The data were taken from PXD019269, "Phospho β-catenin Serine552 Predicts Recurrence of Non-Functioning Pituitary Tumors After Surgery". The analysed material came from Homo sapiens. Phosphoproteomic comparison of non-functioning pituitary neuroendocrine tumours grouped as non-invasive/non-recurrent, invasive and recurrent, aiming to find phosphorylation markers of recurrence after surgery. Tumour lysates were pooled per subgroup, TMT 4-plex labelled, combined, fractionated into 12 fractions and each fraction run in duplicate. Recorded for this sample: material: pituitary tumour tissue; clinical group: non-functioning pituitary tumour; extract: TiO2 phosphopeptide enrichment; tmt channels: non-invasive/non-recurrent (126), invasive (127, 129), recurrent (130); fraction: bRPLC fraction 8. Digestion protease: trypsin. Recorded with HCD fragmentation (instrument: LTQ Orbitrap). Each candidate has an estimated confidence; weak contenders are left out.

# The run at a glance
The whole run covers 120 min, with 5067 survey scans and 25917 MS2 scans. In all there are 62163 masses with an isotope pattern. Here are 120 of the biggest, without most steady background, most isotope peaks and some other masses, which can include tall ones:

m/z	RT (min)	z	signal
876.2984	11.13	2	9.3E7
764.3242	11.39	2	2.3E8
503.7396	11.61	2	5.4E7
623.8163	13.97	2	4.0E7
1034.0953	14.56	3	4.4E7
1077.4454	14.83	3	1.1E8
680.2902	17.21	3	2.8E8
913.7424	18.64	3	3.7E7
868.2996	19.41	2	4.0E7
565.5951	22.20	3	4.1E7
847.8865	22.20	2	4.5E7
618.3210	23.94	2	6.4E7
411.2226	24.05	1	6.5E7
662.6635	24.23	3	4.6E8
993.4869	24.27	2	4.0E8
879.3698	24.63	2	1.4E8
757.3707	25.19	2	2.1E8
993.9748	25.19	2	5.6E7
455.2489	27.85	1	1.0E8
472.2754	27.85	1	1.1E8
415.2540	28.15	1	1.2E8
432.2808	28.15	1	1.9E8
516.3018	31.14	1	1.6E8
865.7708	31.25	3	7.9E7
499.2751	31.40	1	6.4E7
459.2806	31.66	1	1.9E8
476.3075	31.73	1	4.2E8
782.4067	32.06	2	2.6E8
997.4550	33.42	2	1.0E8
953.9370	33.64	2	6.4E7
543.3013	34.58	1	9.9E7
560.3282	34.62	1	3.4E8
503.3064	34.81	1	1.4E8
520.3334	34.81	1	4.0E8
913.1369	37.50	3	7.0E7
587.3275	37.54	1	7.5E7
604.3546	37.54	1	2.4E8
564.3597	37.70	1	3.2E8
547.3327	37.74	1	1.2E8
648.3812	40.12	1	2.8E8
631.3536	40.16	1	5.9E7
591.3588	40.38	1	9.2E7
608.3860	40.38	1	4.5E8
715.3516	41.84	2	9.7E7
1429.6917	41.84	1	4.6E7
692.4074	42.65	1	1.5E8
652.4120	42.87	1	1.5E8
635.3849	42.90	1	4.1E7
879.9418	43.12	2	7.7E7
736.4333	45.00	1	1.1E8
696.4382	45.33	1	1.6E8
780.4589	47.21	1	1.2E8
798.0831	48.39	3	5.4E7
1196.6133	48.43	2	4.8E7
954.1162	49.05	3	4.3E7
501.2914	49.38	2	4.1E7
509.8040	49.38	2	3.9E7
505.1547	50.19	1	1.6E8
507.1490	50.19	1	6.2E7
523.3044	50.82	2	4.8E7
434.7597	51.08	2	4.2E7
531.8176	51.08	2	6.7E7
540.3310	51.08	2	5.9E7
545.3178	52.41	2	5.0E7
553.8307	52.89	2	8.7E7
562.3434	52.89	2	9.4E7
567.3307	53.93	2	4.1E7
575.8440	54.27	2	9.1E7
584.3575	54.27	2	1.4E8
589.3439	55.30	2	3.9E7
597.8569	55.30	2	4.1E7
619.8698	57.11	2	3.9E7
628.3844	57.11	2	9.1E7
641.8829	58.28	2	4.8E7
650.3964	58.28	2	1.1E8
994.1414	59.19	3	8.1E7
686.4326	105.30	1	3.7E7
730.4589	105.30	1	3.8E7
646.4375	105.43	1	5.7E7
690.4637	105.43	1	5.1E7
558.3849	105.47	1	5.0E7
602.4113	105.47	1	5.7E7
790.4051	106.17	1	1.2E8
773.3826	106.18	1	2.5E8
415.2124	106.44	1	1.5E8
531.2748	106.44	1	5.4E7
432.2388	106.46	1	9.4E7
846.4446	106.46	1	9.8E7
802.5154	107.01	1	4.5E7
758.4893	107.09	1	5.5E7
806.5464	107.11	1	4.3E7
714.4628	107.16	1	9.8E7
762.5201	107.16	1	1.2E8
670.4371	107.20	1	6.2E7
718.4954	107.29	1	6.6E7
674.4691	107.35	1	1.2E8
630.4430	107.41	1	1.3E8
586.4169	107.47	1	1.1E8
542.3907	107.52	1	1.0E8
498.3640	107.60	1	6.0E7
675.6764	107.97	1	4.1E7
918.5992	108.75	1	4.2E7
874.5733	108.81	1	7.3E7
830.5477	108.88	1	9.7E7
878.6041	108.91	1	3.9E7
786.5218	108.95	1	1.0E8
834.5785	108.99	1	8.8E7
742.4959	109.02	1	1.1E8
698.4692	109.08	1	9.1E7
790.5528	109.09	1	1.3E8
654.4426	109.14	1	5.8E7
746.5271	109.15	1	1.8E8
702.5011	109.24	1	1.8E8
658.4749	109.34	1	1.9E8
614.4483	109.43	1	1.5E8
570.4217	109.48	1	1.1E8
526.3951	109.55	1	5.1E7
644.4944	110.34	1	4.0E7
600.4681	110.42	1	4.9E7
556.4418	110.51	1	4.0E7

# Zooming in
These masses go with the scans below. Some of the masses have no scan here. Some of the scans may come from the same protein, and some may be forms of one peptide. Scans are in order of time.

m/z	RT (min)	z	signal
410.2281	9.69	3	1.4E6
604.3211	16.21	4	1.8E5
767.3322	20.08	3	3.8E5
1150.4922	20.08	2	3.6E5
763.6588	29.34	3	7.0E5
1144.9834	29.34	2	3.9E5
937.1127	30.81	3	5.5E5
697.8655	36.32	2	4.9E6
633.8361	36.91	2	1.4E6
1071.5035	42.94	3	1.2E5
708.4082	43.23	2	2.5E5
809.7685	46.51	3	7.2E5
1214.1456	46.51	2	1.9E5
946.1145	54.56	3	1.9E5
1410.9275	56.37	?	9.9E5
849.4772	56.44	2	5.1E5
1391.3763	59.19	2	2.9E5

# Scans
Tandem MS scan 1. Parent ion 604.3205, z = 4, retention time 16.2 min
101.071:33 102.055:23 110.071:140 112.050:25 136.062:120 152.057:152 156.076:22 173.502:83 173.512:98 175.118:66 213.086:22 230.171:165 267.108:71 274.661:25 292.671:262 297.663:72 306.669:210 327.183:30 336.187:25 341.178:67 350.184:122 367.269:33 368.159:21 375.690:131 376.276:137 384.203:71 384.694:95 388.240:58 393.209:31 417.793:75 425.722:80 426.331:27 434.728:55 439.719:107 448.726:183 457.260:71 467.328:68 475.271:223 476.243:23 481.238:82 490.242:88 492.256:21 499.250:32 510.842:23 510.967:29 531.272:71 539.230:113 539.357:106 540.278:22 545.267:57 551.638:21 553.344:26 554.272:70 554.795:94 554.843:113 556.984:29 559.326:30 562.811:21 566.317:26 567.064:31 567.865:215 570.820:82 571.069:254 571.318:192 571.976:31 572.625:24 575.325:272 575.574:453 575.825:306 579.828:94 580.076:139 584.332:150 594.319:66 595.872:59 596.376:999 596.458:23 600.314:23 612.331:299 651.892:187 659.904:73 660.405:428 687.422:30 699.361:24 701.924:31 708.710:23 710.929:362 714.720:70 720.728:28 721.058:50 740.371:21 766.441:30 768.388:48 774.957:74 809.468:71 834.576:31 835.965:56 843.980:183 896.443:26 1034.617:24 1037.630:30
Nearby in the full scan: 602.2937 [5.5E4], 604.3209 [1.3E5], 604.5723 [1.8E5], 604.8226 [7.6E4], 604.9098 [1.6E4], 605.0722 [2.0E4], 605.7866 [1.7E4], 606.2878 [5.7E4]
Matches:
1. (+229.16)-ASSHSS(+79.97)QTQGGGSVTK(+229.16)K(+229.16) - 98%
Peak assignments: 596.38 = y8^2+ | 660.41 = y9^2+ | 710.93 = y10^2+ | 612.33 = b4 | 475.27 = b3 | 567.87 = y7^2+ | 306.67 = b4^2+ | 651.89 = y9-NH3^2+ | 448.73 = b7-H3PO4^2+ | 230.17 = intact tag | 584.33 = a4 | 110.07 = imm H | 580.08 = precursor-H3PO4^4+ isotope | 376.28 = y1 | 350.18 = b5^2+ | 539.23 = b8-H2O^2+ | 539.36 = y6^2+ | 384.69 = b6-H3PO4^2+ | 579.83 = precursor-H3PO4^4+ | 417.79 = y3^2+ | 774.96 = y11^2+ | 297.66 = b4-H2O^2+ | 809.47 = y12-H3PO4^2+ | 457.26 = b3-H2O | 467.33 = y4^2+ | 341.18 = b5-H2O^2+ | 594.32 = b4-H2O | 388.24 = b2 | 768.39 = b6-H3PO4 | 367.27 = y2^2+ | 101.07 = imm Q | 499.25 = b8-H3PO4^2+ | 834.58 = y3 | 701.92 = y10-H2O^2+ | 766.44 = y11-NH3^2+ | 896.44 = b7-H3PO4 | 699.36 = b5 | 510.84 = y5^2+

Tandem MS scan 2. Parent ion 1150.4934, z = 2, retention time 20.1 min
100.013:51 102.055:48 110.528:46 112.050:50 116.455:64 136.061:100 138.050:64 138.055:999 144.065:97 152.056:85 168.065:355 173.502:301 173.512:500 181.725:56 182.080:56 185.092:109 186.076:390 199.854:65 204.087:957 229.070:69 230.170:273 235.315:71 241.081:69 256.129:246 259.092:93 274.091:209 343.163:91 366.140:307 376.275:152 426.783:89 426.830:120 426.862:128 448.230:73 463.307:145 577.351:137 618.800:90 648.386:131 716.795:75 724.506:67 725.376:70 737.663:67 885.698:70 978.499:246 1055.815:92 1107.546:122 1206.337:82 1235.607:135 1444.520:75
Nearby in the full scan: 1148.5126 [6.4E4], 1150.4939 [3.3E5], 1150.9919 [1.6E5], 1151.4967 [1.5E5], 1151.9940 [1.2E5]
Matches:
1. (+42.01)-AAASSSDSDAC(+57.02)GAESNEANSK(+229.16) - 99%
Peak assignments: 230.17 = intact tag | 256.13 = b3 | 978.50 = y7 | 376.28 = y1 | 463.31 = y2 | 577.35 = y3 | 1235.61 = y10 | 648.39 = y4 | 1107.55 = y8 | 185.09 = b2 | 343.16 = b4 | 102.06 = imm E

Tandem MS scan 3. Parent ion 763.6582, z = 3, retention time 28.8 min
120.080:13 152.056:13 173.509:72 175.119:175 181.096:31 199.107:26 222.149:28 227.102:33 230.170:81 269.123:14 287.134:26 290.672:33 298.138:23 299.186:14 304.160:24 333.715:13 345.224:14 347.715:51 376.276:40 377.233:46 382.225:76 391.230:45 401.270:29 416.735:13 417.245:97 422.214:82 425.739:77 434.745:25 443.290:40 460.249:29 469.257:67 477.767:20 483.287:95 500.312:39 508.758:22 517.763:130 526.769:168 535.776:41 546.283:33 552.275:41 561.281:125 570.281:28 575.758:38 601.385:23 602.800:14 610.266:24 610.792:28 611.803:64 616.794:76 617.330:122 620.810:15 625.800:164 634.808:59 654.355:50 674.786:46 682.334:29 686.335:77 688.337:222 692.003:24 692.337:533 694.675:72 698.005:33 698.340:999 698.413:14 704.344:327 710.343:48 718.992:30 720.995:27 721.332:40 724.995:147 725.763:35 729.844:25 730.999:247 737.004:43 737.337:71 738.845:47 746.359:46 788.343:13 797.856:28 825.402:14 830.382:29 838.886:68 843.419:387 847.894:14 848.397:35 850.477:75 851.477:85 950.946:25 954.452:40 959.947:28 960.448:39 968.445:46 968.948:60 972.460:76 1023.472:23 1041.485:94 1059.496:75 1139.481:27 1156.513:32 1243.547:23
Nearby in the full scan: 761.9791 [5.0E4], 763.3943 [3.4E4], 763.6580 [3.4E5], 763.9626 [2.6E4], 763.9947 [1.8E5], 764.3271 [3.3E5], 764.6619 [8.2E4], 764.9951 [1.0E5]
Matches:
1. (+229.16)-GRGPPSS(+79.97)SDS(+79.97)EPEAELER - 55%
2. (+229.16)-GRGPPS(+79.97)SSDS(+79.97)EPEAELER - 35%
3. (+229.16)-GRGPPSSS(+79.97)DS(+79.97)EPEAELER - 5%
Too few site-determining ions to place the modification firmly.
Peak assignments (first sequence): 843.42 = y7 | 731.00 = precursor-H3PO4^3+ | 175.12 = y1 | 526.77 = b9-H3PO4^2+ | 617.33 = y5 | 417.25 = y3 | 483.29 = b3-NH3 | 1041.49 = y9-H3PO4 | 422.21 = y7^2+ | 230.17 = intact tag | 425.74 = b7-H3PO4^2+ | 382.23 = b6-H2O^2+ | 972.46 = y8 | 850.48 = b7-H3PO4 | 469.26 = b8-H3PO4^2+ | 347.72 = b5^2+ | 674.79 = b11-H3PO4^2+ | 746.36 = y6 | 391.23 = b6^2+ | 954.45 = y8-H2O | 443.29 = b2 | 500.31 = b3 | 575.76 = b9^2+ | 290.67 = b4-NH3^2+ | 546.28 = y4 | 1156.51 = y10-H3PO4 | 222.15 = b2^2+ | 1139.48 = y9 | 287.13 = y2-NH3 | 610.27 = b10-H3PO4^2+ | 304.16 = y2 | 1243.55 = y11-H3PO4 | 298.14 = internal-PEA | 299.19 = b4^2+ | 825.40 = y7-H2O

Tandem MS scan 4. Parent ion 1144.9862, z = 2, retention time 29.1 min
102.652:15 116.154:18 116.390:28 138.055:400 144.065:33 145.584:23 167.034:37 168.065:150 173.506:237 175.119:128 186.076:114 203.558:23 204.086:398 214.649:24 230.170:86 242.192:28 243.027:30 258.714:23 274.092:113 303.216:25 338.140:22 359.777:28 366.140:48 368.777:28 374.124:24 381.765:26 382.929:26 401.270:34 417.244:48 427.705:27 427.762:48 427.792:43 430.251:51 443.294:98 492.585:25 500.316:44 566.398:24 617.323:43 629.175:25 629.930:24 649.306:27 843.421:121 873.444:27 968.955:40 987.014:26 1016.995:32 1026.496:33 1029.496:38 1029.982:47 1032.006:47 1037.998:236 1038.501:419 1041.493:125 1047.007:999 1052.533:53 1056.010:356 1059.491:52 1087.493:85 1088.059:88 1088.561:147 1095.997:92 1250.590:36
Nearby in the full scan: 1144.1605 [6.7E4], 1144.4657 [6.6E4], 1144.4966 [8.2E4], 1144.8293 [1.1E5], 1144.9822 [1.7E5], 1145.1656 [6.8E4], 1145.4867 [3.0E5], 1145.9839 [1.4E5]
Matches:
1. (+229.16)-GRGPPS(+79.97)SSDS(+79.97)EPEAELER - 30%
2. (+229.16)-GRGPPSS(+79.97)SDS(+79.97)EPEAELER - 30%
3. (+229.16)-GRGPPSSS(+79.97)DS(+79.97)EPEAELER - 20%
Too few site-determining ions to place the modification firmly.
Peak assignments (first sequence): 175.12 = y1 | 1041.49 = y9-H3PO4 | 843.42 = y7 | 443.29 = b2 | 1096.00 = precursor-H3PO4^2+ | 230.17 = intact tag | 1052.53 = b9-H3PO4 | 417.24 = y3 | 500.32 = b3 | 617.32 = y5

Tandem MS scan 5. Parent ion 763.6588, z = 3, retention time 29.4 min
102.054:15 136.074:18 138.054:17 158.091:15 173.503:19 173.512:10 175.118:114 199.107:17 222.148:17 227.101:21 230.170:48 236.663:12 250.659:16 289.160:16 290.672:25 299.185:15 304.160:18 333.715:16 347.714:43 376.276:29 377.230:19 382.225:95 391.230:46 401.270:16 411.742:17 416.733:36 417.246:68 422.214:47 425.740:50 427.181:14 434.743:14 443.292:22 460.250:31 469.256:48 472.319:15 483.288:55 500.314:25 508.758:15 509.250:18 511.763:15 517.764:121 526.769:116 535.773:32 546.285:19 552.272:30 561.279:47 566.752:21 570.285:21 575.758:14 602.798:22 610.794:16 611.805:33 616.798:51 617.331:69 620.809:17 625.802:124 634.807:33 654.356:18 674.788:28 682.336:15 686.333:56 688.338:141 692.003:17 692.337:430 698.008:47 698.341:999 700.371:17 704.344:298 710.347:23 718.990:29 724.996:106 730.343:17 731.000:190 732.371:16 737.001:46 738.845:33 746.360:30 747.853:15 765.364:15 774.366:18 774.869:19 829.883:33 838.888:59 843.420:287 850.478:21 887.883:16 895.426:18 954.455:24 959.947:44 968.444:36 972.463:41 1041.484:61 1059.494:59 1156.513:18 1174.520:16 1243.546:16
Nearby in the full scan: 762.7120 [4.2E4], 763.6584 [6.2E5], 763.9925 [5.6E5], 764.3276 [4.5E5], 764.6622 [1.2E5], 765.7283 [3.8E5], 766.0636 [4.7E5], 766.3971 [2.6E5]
Matches:
1. (+229.16)-GRGPPSS(+79.97)SDS(+79.97)EPEAELER - 40%
2. (+229.16)-GRGPPS(+79.97)SSDS(+79.97)EPEAELER - 40%
3. (+229.16)-GRGPPS(+79.97)SS(+79.97)DSEPEAELER - 10%
4. (+229.16)-GRGPPSS(+79.97)S(+79.97)DSEPEAELER - 5%
Too few site-determining ions to place the modification firmly.
Peak assignments (first sequence): 843.42 = y7 | 731.00 = precursor-H3PO4^3+ | 526.77 = b9-H3PO4^2+ | 175.12 = y1 | 382.23 = b6-H2O^2+ | 617.33 = y5 | 417.25 = y3 | 1041.48 = y9-H3PO4 | 483.29 = b3-NH3 | 425.74 = b7-H3PO4^2+ | 230.17 = intact tag | 469.26 = b8-H3PO4^2+ | 422.21 = y7^2+ | 391.23 = b6^2+ | 347.71 = b5^2+ | 972.46 = y8 | 746.36 = y6 | 674.79 = b11-H3PO4^2+ | 500.31 = b3 | 290.67 = b4-NH3^2+ | 954.46 = y8-H2O | 443.29 = b2 | 850.48 = b7-H3PO4 | 566.75 = b9-H2O^2+ | 546.29 = y4 | 304.16 = y2 | 1156.51 = y10-H3PO4 | 222.15 = b2^2+ | 887.88 = b15-H3PO4^2+ | 250.66 = b3^2+ | 1243.55 = y11-H3PO4 | 472.32 = a3 | 299.19 = b4^2+ | 158.09 = y1-NH3 | 102.05 = imm E | 575.76 = b9^2+ | 427.18 = internal-EPEA

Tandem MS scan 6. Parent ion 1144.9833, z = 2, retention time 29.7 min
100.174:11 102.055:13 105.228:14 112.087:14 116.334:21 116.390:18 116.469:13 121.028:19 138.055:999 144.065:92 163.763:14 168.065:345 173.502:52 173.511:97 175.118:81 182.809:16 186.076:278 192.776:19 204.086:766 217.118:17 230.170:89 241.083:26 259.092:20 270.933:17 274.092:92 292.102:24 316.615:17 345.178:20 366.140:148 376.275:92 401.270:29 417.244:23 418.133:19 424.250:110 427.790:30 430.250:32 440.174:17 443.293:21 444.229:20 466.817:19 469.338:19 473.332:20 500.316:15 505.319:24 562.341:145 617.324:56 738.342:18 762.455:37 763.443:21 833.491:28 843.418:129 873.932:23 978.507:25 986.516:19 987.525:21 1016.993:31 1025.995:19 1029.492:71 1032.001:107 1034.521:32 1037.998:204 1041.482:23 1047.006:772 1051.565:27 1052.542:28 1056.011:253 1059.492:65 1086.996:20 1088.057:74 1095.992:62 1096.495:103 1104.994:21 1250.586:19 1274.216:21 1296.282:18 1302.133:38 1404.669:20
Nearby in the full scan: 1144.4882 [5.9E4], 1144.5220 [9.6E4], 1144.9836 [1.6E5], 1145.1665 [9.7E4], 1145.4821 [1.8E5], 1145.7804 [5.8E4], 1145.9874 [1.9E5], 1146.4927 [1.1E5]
Matches:
1. (+229.16)-GRGPPS(+79.97)SS(+79.97)DSEPEAELER - 25%
2. (+229.16)-GRGPPS(+79.97)S(+79.97)SDSEPEAELER - 20%
3. (+229.16)-GRGPPSS(+79.97)S(+79.97)DSEPEAELER - 15%
4. (+229.16)-GRGPPS(+79.97)SSDS(+79.97)EPEAELER - 10%
Too few site-determining ions to place the modification firmly.
Peak assignments (first sequence): 843.42 = y7 | 1096.50 = precursor-H3PO4^2+ isotope | 230.17 = intact tag | 175.12 = y1 | 1059.49 = y9 | 1095.99 = precursor-H3PO4^2+ | 617.32 = y5 | 1041.48 = y9-H2O | 417.24 = y3 | 763.44 = b6-H3PO4 | 443.29 = b2 | 500.32 = b3 | 112.09 = imm R-NH3 | 102.06 = imm E

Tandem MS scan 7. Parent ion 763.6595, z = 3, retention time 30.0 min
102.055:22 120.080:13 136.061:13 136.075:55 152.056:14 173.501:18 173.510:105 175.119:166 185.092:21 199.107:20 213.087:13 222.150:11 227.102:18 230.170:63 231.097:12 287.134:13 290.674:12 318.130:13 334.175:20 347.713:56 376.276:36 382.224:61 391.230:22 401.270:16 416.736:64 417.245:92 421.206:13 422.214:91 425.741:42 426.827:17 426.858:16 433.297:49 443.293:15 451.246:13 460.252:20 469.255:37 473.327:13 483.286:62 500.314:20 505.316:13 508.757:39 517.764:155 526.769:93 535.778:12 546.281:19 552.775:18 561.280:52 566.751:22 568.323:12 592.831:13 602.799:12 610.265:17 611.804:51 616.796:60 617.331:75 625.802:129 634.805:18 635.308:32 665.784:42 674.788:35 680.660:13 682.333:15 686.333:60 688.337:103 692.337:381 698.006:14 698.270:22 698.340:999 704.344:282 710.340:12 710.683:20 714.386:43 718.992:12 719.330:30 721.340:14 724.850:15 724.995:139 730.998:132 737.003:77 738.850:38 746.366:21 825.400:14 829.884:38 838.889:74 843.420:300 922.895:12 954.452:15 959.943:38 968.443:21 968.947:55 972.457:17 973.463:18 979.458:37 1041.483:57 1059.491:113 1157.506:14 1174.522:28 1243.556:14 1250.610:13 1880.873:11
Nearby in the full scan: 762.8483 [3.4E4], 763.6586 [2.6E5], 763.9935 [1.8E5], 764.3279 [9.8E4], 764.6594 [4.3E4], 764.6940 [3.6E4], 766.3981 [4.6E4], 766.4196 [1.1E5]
Matches:
1. (+229.16)-GRGPPS(+79.97)SS(+79.97)DSEPEAELER - 55%
2. (+229.16)-GRGPPSS(+79.97)S(+79.97)DSEPEAELER - 20%
3. (+229.16)-GRGPPS(+79.97)SSDS(+79.97)EPEAELER - 15%
4. (+229.16)-GRGPPSS(+79.97)SDS(+79.97)EPEAELER - 5%
Too few site-determining ions to place the modification firmly.
Peak assignments (first sequence): 843.42 = y7 | 175.12 = y1 | 731.00 = precursor-H3PO4^3+ | 1059.49 = y9 | 417.25 = y3 | 422.21 = y7^2+ | 230.17 = intact tag | 483.29 = b3-NH3 | 382.22 = b6-H3PO4^2+ | 1041.48 = y9-H2O | 347.71 = b5^2+ | 425.74 = b7-H3PO4^2+ | 665.78 = y12-H3PO4^2+ | 674.79 = b11-H3PO4^2+ | 1174.52 = y10 | 566.75 = b9-H3PO4^2+ | 102.06 = imm E | 746.37 = y6 | 500.31 = b3 | 973.46 = y8 isotope | 610.27 = b10-H3PO4^2+ | 972.46 = y8 | 443.29 = b2 | 954.45 = y8-H2O | 287.13 = y2-NH3 | 290.67 = b4-NH3^2+ | 222.15 = b2^2+

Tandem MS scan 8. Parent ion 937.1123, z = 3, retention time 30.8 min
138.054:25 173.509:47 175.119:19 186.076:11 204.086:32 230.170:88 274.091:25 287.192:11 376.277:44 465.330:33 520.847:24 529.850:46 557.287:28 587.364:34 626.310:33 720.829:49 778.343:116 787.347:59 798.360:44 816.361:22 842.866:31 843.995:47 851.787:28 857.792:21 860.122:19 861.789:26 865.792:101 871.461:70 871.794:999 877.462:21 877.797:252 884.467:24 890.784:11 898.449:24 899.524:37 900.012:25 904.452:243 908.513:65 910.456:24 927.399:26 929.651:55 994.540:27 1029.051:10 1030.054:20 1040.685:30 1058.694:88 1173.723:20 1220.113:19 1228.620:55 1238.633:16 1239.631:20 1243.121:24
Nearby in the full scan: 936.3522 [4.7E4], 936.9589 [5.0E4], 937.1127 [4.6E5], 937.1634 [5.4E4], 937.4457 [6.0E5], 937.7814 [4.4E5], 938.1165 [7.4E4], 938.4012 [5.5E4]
Matches:
1. (+229.16)-GSGGS(+79.97)S(+79.97)GDELREDDEPVK(+229.16)K(+229.16) - 55%
2. (+229.16)-GS(+79.97)GGSS(+79.97)GDELREDDEPVK(+229.16)K(+229.16) - 45%
Too few site-determining ions to place the modification firmly.
Peak assignments (first sequence): 904.45 = precursor-H3PO4^3+ | 1058.69 = y5 | 230.17 = intact tag | 908.51 = y11^2+ | 929.65 = y4 | 844.00 = y10^2+ | 529.85 = y5^2+ | 376.28 = y1 | 587.36 = y6^2+ | 465.33 = y4^2+ | 1040.69 = y5-H2O | 557.29 = b5-H3PO4 | 994.54 = y13^2+ | 520.85 = y5-H2O^2+ | 1173.72 = y6 | 287.19 = b1 | 1029.05 = y14-H3PO4^2+

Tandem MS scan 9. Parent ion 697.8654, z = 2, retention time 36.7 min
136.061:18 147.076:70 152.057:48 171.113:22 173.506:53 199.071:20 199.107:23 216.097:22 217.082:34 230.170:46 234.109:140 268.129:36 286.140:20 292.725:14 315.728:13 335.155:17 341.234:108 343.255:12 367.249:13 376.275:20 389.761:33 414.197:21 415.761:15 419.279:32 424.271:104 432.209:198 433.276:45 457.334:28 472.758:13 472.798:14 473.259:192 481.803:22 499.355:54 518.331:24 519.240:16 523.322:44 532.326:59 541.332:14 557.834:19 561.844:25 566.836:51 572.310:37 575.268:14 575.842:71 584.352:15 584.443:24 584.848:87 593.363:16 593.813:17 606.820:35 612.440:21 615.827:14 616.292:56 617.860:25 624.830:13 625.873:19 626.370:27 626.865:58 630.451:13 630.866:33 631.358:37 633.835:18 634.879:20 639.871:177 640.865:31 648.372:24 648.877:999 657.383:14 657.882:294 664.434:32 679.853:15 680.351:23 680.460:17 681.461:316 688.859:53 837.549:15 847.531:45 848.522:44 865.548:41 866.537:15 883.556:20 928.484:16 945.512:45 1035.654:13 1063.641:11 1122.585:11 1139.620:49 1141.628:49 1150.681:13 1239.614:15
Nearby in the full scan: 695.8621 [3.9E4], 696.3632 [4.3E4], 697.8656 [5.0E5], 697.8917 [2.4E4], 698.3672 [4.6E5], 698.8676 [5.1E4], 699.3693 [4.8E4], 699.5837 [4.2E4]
Matches:
1. (+229.16)-LRLS(+79.97)PSPTSQ - 99%
Peak assignments: 648.88 = precursor-H3PO4^2+ | 681.46 = b4-H3PO4 | 432.21 = y4 | 473.26 = b6-H2O^2+ | 234.11 = y2 | 575.84 = b9-H3PO4^2+ | 147.08 = y1 | 532.33 = b8-H3PO4^2+ | 616.29 = y6 | 499.36 = b2 | 688.86 = precursor-H2O^2+ | 230.17 = intact tag | 433.28 = b6-H3PO4^2+ | 945.51 = b6-H2O | 865.55 = b6-H3PO4 | 572.31 = b8-H2O^2+ | 268.13 = internal-SPT-H2O | 217.08 = y2-NH3 | 389.76 = b5-H3PO4^2+ | 584.44 = a3 | 199.11 = internal-PT | 481.80 = b7-H3PO4^2+ | 216.10 = y2-H2O | 171.11 = internal-PT-CO | 612.44 = b3 | 414.20 = y4-H2O | 286.14 = internal-SPT | 335.16 = y3 | 519.24 = y5 | 615.83 = b9-H2O^2+ | 1150.68 = b9-H3PO4 | 624.83 = b9^2+ | 343.26 = b1 | 1063.64 = b8-H3PO4

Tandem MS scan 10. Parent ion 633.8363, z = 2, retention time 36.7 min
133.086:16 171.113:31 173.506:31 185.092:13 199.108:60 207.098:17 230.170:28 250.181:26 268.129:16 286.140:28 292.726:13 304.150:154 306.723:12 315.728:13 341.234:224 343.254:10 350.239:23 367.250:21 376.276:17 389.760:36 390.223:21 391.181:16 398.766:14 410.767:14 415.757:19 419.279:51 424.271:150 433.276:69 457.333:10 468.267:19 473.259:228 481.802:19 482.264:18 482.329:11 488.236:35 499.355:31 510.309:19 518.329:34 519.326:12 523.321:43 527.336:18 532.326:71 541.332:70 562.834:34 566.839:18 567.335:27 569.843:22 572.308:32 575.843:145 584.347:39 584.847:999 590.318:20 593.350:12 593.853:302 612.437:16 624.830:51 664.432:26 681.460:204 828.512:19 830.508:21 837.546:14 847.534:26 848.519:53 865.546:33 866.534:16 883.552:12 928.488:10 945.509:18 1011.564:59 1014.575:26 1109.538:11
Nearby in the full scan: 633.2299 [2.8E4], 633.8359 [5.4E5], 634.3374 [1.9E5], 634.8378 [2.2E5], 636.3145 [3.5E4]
Compared with scan 9, the neutral mass is about 128.06 Da lighter. Recurring here: that scan's b1, b2 and b3. Shifted by that mass: scan 9's y3 to 207.10 (y2 here), y4 to 304.15 (y3 here), y5 to 391.18 (y4 here), y6 to 488.24 (y5 here).
Matches:
1. (+229.16)-LRLS(+79.97)PSPTS - 99%
Peak assignments: 584.85 = precursor-H3PO4^2+ | 473.26 = b6-H2O^2+ | 341.23 = b4-H3PO4^2+ | 681.46 = b4-H3PO4 | 304.15 = y3 | 532.33 = b8-H3PO4^2+ | 433.28 = b6-H3PO4^2+ | 199.11 = internal-PT | 624.83 = precursor-H2O^2+ | 389.76 = b5-H3PO4^2+ | 488.24 = y5 | 865.55 = b6-H3PO4 | 572.31 = b8-H2O^2+ | 171.11 = internal-PT-CO | 499.36 = b2 | 230.17 = intact tag | 286.14 = y3-H2O | 390.22 = b4^2+ | 481.80 = b7-H3PO4^2+ | 482.26 = b6^2+ | 945.51 = b6-H2O | 207.10 = y2 | 612.44 = b3 | 391.18 = y4 | 185.09 = internal-PS | 482.33 = b2-NH3 | 343.25 = b1

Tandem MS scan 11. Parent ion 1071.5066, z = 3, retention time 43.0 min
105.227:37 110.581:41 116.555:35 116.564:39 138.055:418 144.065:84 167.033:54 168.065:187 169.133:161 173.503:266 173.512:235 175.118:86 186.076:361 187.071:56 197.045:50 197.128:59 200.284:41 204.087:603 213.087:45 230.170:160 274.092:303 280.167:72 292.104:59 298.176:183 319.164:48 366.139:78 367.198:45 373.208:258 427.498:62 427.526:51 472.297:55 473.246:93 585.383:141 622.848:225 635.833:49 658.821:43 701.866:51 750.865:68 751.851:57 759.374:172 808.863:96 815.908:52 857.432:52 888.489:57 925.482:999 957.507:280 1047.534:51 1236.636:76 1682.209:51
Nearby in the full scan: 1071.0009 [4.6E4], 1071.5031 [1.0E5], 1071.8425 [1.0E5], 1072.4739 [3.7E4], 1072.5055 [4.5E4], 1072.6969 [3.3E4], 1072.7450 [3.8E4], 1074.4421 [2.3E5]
Matches:
1. (+229.16)-ELLTSDS(+79.97)PPHNDIM(+15.99)TPVDPGVAQPNSR - 85%
Peak assignments: 925.48 = y9 | 957.51 = b7-H3PO4 | 298.18 = internal-TPV | 759.37 = b12-H3PO4^2+ | 230.17 = intact tag | 585.38 = b3 | 473.25 = y4 | 175.12 = y1 | 1236.64 = y12 | 280.17 = internal-TPV-H2O | 888.49 = b6 | 472.30 = b2 | 815.91 = b13-H3PO4^2+ | 701.87 = b11-H3PO4^2+

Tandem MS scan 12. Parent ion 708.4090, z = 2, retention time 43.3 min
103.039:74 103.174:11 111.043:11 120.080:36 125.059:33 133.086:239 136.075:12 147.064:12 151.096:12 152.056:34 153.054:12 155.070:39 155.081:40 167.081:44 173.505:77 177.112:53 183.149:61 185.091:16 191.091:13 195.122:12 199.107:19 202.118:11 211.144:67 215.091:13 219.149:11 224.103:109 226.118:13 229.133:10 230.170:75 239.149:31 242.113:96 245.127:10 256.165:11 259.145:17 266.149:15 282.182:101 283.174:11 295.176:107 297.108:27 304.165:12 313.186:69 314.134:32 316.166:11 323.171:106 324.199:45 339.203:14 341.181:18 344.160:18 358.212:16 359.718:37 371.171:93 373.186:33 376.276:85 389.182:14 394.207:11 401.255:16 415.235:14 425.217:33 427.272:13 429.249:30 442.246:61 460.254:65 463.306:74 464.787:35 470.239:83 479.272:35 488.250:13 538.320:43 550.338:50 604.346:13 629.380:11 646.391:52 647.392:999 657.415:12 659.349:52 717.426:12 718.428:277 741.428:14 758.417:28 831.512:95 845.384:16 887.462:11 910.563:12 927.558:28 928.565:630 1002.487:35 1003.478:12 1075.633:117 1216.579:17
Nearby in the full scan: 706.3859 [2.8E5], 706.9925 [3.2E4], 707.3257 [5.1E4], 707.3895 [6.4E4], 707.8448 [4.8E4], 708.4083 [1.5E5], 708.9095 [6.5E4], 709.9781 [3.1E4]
Matches:
1. GPSVFPLAPSSK(+229.16) - 99%
Peak assignments: 647.39 = y4 | 928.57 = y7 | 718.43 = y5 | 1075.63 = y8 | 224.10 = b3-H2O | 323.17 = b4-H2O | 282.18 = internal-PLA | 242.11 = b3 | 831.51 = y6 | 376.28 = y1 | 470.24 = b5-H2O | 230.17 = intact tag | 463.31 = y2 | 313.19 = a4 | 211.14 = internal-PL | 460.25 = a5 | 183.15 = internal-PL-CO | 550.34 = y3 | 167.08 = internal-PS-H2O | 538.32 = y8^2+ | 155.08 = b2 | 120.08 = imm F | 464.79 = y7^2+ | 429.25 = internal-FPLA | 341.18 = b4 | 185.09 = internal-PS | 358.21 = internal-FPL | 488.25 = b5 | 910.56 = y7-H2O | 629.38 = y4-H2O | 245.13 = internal-FP

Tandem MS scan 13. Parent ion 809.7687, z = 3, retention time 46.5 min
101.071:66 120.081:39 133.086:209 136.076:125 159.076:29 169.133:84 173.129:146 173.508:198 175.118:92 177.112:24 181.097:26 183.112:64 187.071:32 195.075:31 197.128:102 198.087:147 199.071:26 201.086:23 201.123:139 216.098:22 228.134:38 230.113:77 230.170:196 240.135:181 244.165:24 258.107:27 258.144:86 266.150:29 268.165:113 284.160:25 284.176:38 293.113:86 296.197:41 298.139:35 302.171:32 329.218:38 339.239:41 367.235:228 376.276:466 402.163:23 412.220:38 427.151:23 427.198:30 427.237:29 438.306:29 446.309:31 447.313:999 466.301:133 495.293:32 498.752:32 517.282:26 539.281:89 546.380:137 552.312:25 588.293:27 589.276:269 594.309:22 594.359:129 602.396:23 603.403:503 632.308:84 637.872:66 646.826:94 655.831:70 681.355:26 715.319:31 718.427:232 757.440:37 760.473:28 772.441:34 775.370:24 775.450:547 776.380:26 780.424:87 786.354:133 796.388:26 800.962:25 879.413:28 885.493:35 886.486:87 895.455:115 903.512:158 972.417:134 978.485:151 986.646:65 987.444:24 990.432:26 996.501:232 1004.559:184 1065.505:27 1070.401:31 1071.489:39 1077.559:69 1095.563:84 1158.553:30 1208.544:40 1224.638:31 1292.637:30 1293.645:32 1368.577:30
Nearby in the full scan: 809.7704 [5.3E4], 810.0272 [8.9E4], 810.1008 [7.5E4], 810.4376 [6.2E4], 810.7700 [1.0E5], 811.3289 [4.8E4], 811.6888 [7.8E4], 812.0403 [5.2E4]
Matches:
1. VPVAVQGEDTVQSLTQGDGVAK(+229.16) - 99%
Peak assignments: 447.31 = y2 | 775.45 = y6 | 603.40 = y4 | 376.28 = y1 | 996.50 = b10 | 718.43 = y5 | 367.24 = b4 | 230.17 = intact tag | 1004.56 = y8 | 903.51 = y7 | 978.49 = b10-H2O | 198.09 = internal-QS-H2O | 173.13 = internal-TV-CO | 201.12 = internal-TV | 546.38 = y3 | 466.30 = b5 | 594.36 = b6 | 895.46 = b9 | 268.17 = internal-PVA | 197.13 = b2 | 886.49 = y7-NH3 | 780.42 = b8 | 169.13 = a2 | 1095.56 = b11 | 230.11 = internal-TQ | 1077.56 = b11-H2O | 101.07 = imm Q | 183.11 = internal-TV-H2O | 339.24 = a4 | 296.20 = b3 | 228.13 = internal-VQ | 757.44 = y6-H2O | 885.49 = y7-H2O | 187.07 = internal-GE | 1293.65 = b13-NH3 | 495.29 = internal-PVAVQ | 302.17 = internal-SLT | 1292.64 = b13-H2O | 438.31 = a5 | 159.08 = internal-GE-CO | 552.31 = internal-PVAVQG | 284.16 = internal-SLT-H2O | 402.16 = internal-TQGD | 216.10 = internal-QS

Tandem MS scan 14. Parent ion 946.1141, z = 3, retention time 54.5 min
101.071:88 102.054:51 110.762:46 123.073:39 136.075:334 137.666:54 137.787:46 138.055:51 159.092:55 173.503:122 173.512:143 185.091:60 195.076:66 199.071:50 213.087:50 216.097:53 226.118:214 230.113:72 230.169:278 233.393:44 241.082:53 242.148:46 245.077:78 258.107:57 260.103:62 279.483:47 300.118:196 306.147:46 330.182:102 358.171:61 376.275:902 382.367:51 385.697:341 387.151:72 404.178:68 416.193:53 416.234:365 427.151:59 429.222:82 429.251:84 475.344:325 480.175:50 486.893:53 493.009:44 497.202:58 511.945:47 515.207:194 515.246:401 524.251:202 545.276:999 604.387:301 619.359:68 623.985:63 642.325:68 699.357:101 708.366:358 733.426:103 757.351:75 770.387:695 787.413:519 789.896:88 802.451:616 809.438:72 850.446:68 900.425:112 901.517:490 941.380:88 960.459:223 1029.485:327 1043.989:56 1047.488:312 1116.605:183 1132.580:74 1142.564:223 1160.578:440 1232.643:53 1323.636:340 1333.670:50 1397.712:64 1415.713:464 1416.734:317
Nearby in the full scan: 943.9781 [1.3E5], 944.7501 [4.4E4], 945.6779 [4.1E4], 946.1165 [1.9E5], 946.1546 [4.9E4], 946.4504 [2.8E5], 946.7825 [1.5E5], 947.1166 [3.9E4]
Matches:
1. (+229.16)-EGEPRIDINM(+15.99)SGFNET(+79.97)DDLK(+229.16) isolated at M+2 - 25%
2. (+229.16)-EGEPRIDINM(+15.99)SGFN(+0.98)ET(+79.97)DDLK(+229.16) isolated at M+1 - 5%
3. (+229.16)-EGEPRIDIN(+0.98)M(+15.99)SGFNET(+79.97)DDLK(+229.16) isolated at M+1 - 5%
A deamidated peptide is hard to tell from a heavier isotope of the unmodified one.
Peak assignments (first sequence): 545.28 = b3 | 376.28 = y1 | 802.45 = y5-H3PO4 | 416.23 = b2 | 604.39 = y3 | 230.17 = intact tag | 900.43 = y5 | 642.33 = b4 | 102.05 = imm E

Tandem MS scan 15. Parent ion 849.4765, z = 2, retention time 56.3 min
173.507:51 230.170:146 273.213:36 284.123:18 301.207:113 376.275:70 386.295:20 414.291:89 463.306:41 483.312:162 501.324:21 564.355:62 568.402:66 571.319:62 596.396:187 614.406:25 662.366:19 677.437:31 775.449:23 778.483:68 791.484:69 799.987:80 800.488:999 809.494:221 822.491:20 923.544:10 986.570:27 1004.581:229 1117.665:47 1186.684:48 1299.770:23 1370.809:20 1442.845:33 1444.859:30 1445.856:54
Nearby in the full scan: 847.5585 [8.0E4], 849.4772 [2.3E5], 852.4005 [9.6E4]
Matches:
1. (+229.16)-ALS(+79.97)LPETLTSK(+229.16) - 99%
Peak assignments: 800.49 = precursor-H3PO4^2+ | 1004.58 = y7 | 596.40 = b4-H3PO4 | 483.31 = b3-H3PO4 | 230.17 = intact tag | 301.21 = b1 | 414.29 = b2 | 376.28 = y1 | 778.48 = y5 | 564.36 = y3 | 1186.68 = y9-H3PO4 | 1117.67 = y8 | 463.31 = y2 | 273.21 = a1 | 677.44 = y4 | 986.57 = y7-H2O | 1299.77 = y10-H3PO4 | 386.30 = a2 | 822.49 = b6-H3PO4 | 923.54 = b7-H3PO4

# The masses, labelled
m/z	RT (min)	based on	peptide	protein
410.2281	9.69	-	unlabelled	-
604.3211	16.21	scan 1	(+229.16)-ASSHSS(+79.97)QTQGGGSVTK(+229.16)K(+229.16)	LMNA
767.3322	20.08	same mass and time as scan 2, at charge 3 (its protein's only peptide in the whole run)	(+42.01)-AAASSSDSDAC(+57.02)GAESNEANSK(+229.16)	BBS1 (rests on one peptide)
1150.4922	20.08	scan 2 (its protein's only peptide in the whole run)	(+42.01)-AAASSSDSDAC(+57.02)GAESNEANSK(+229.16)	BBS1 (rests on one peptide)
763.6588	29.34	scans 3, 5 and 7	(+229.16)-GRGPPS(+79.97)SS(+79.97)DSEPEAELER (site uncertain)	HDGFL2
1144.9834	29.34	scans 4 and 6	(+229.16)-GRGPPS(+79.97)SSDS(+79.97)EPEAELER (site uncertain)	HDGFL2
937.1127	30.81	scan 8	(+229.16)-GSGGS(+79.97)S(+79.97)GDELREDDEPVK(+229.16)K(+229.16) (site uncertain)	HDGFL2
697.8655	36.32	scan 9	(+229.16)-LRLS(+79.97)PSPTSQ	LMNA
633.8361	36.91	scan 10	(+229.16)-LRLS(+79.97)PSPTS	LMNA
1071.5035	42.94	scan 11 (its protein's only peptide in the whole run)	(+229.16)-ELLTSDS(+79.97)PPHNDIM(+15.99)TPVDPGVAQPNSR	FOXO1 (rests on one peptide)
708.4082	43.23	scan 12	GPSVFPLAPSSK(+229.16)	Immunoglobulin gamma-1 heavy chain (P0DOX5) (or a close relative)
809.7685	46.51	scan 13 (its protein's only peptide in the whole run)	VPVAVQGEDTVQSLTQGDGVAK(+229.16)	C3 (rests on one peptide)
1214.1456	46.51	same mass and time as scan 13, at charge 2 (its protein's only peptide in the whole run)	VPVAVQGEDTVQSLTQGDGVAK(+229.16)	C3 (rests on one peptide)
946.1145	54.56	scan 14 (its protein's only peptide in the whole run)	(+229.16)-EGEPRIDINM(+15.99)SGFNET(+79.97)DDLK(+229.16) isolated at M+2 (only a guess)	PLS3, if the peptide is right (rests on one peptide)
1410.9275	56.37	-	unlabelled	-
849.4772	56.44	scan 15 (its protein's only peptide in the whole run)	(+229.16)-ALS(+79.97)LPETLTSK(+229.16)	UNC79 (rests on one peptide)
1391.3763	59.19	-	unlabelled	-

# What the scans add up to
- Scans 1, 9 and 10: 3 peptides of Prelamin-A/C (LMNA, P02545). These scans cover residues 387-396 and 402-418 of its 664 residues.
- Scans 3, 4, 5, 7 and 8: 2 peptides of Hepatoma-derived growth factor-related protein 2 (HDGFL2, Q7Z4V5). These scans cover residues 365-383 and 390-407 of its 671 residues. Scan 6 may belong here too.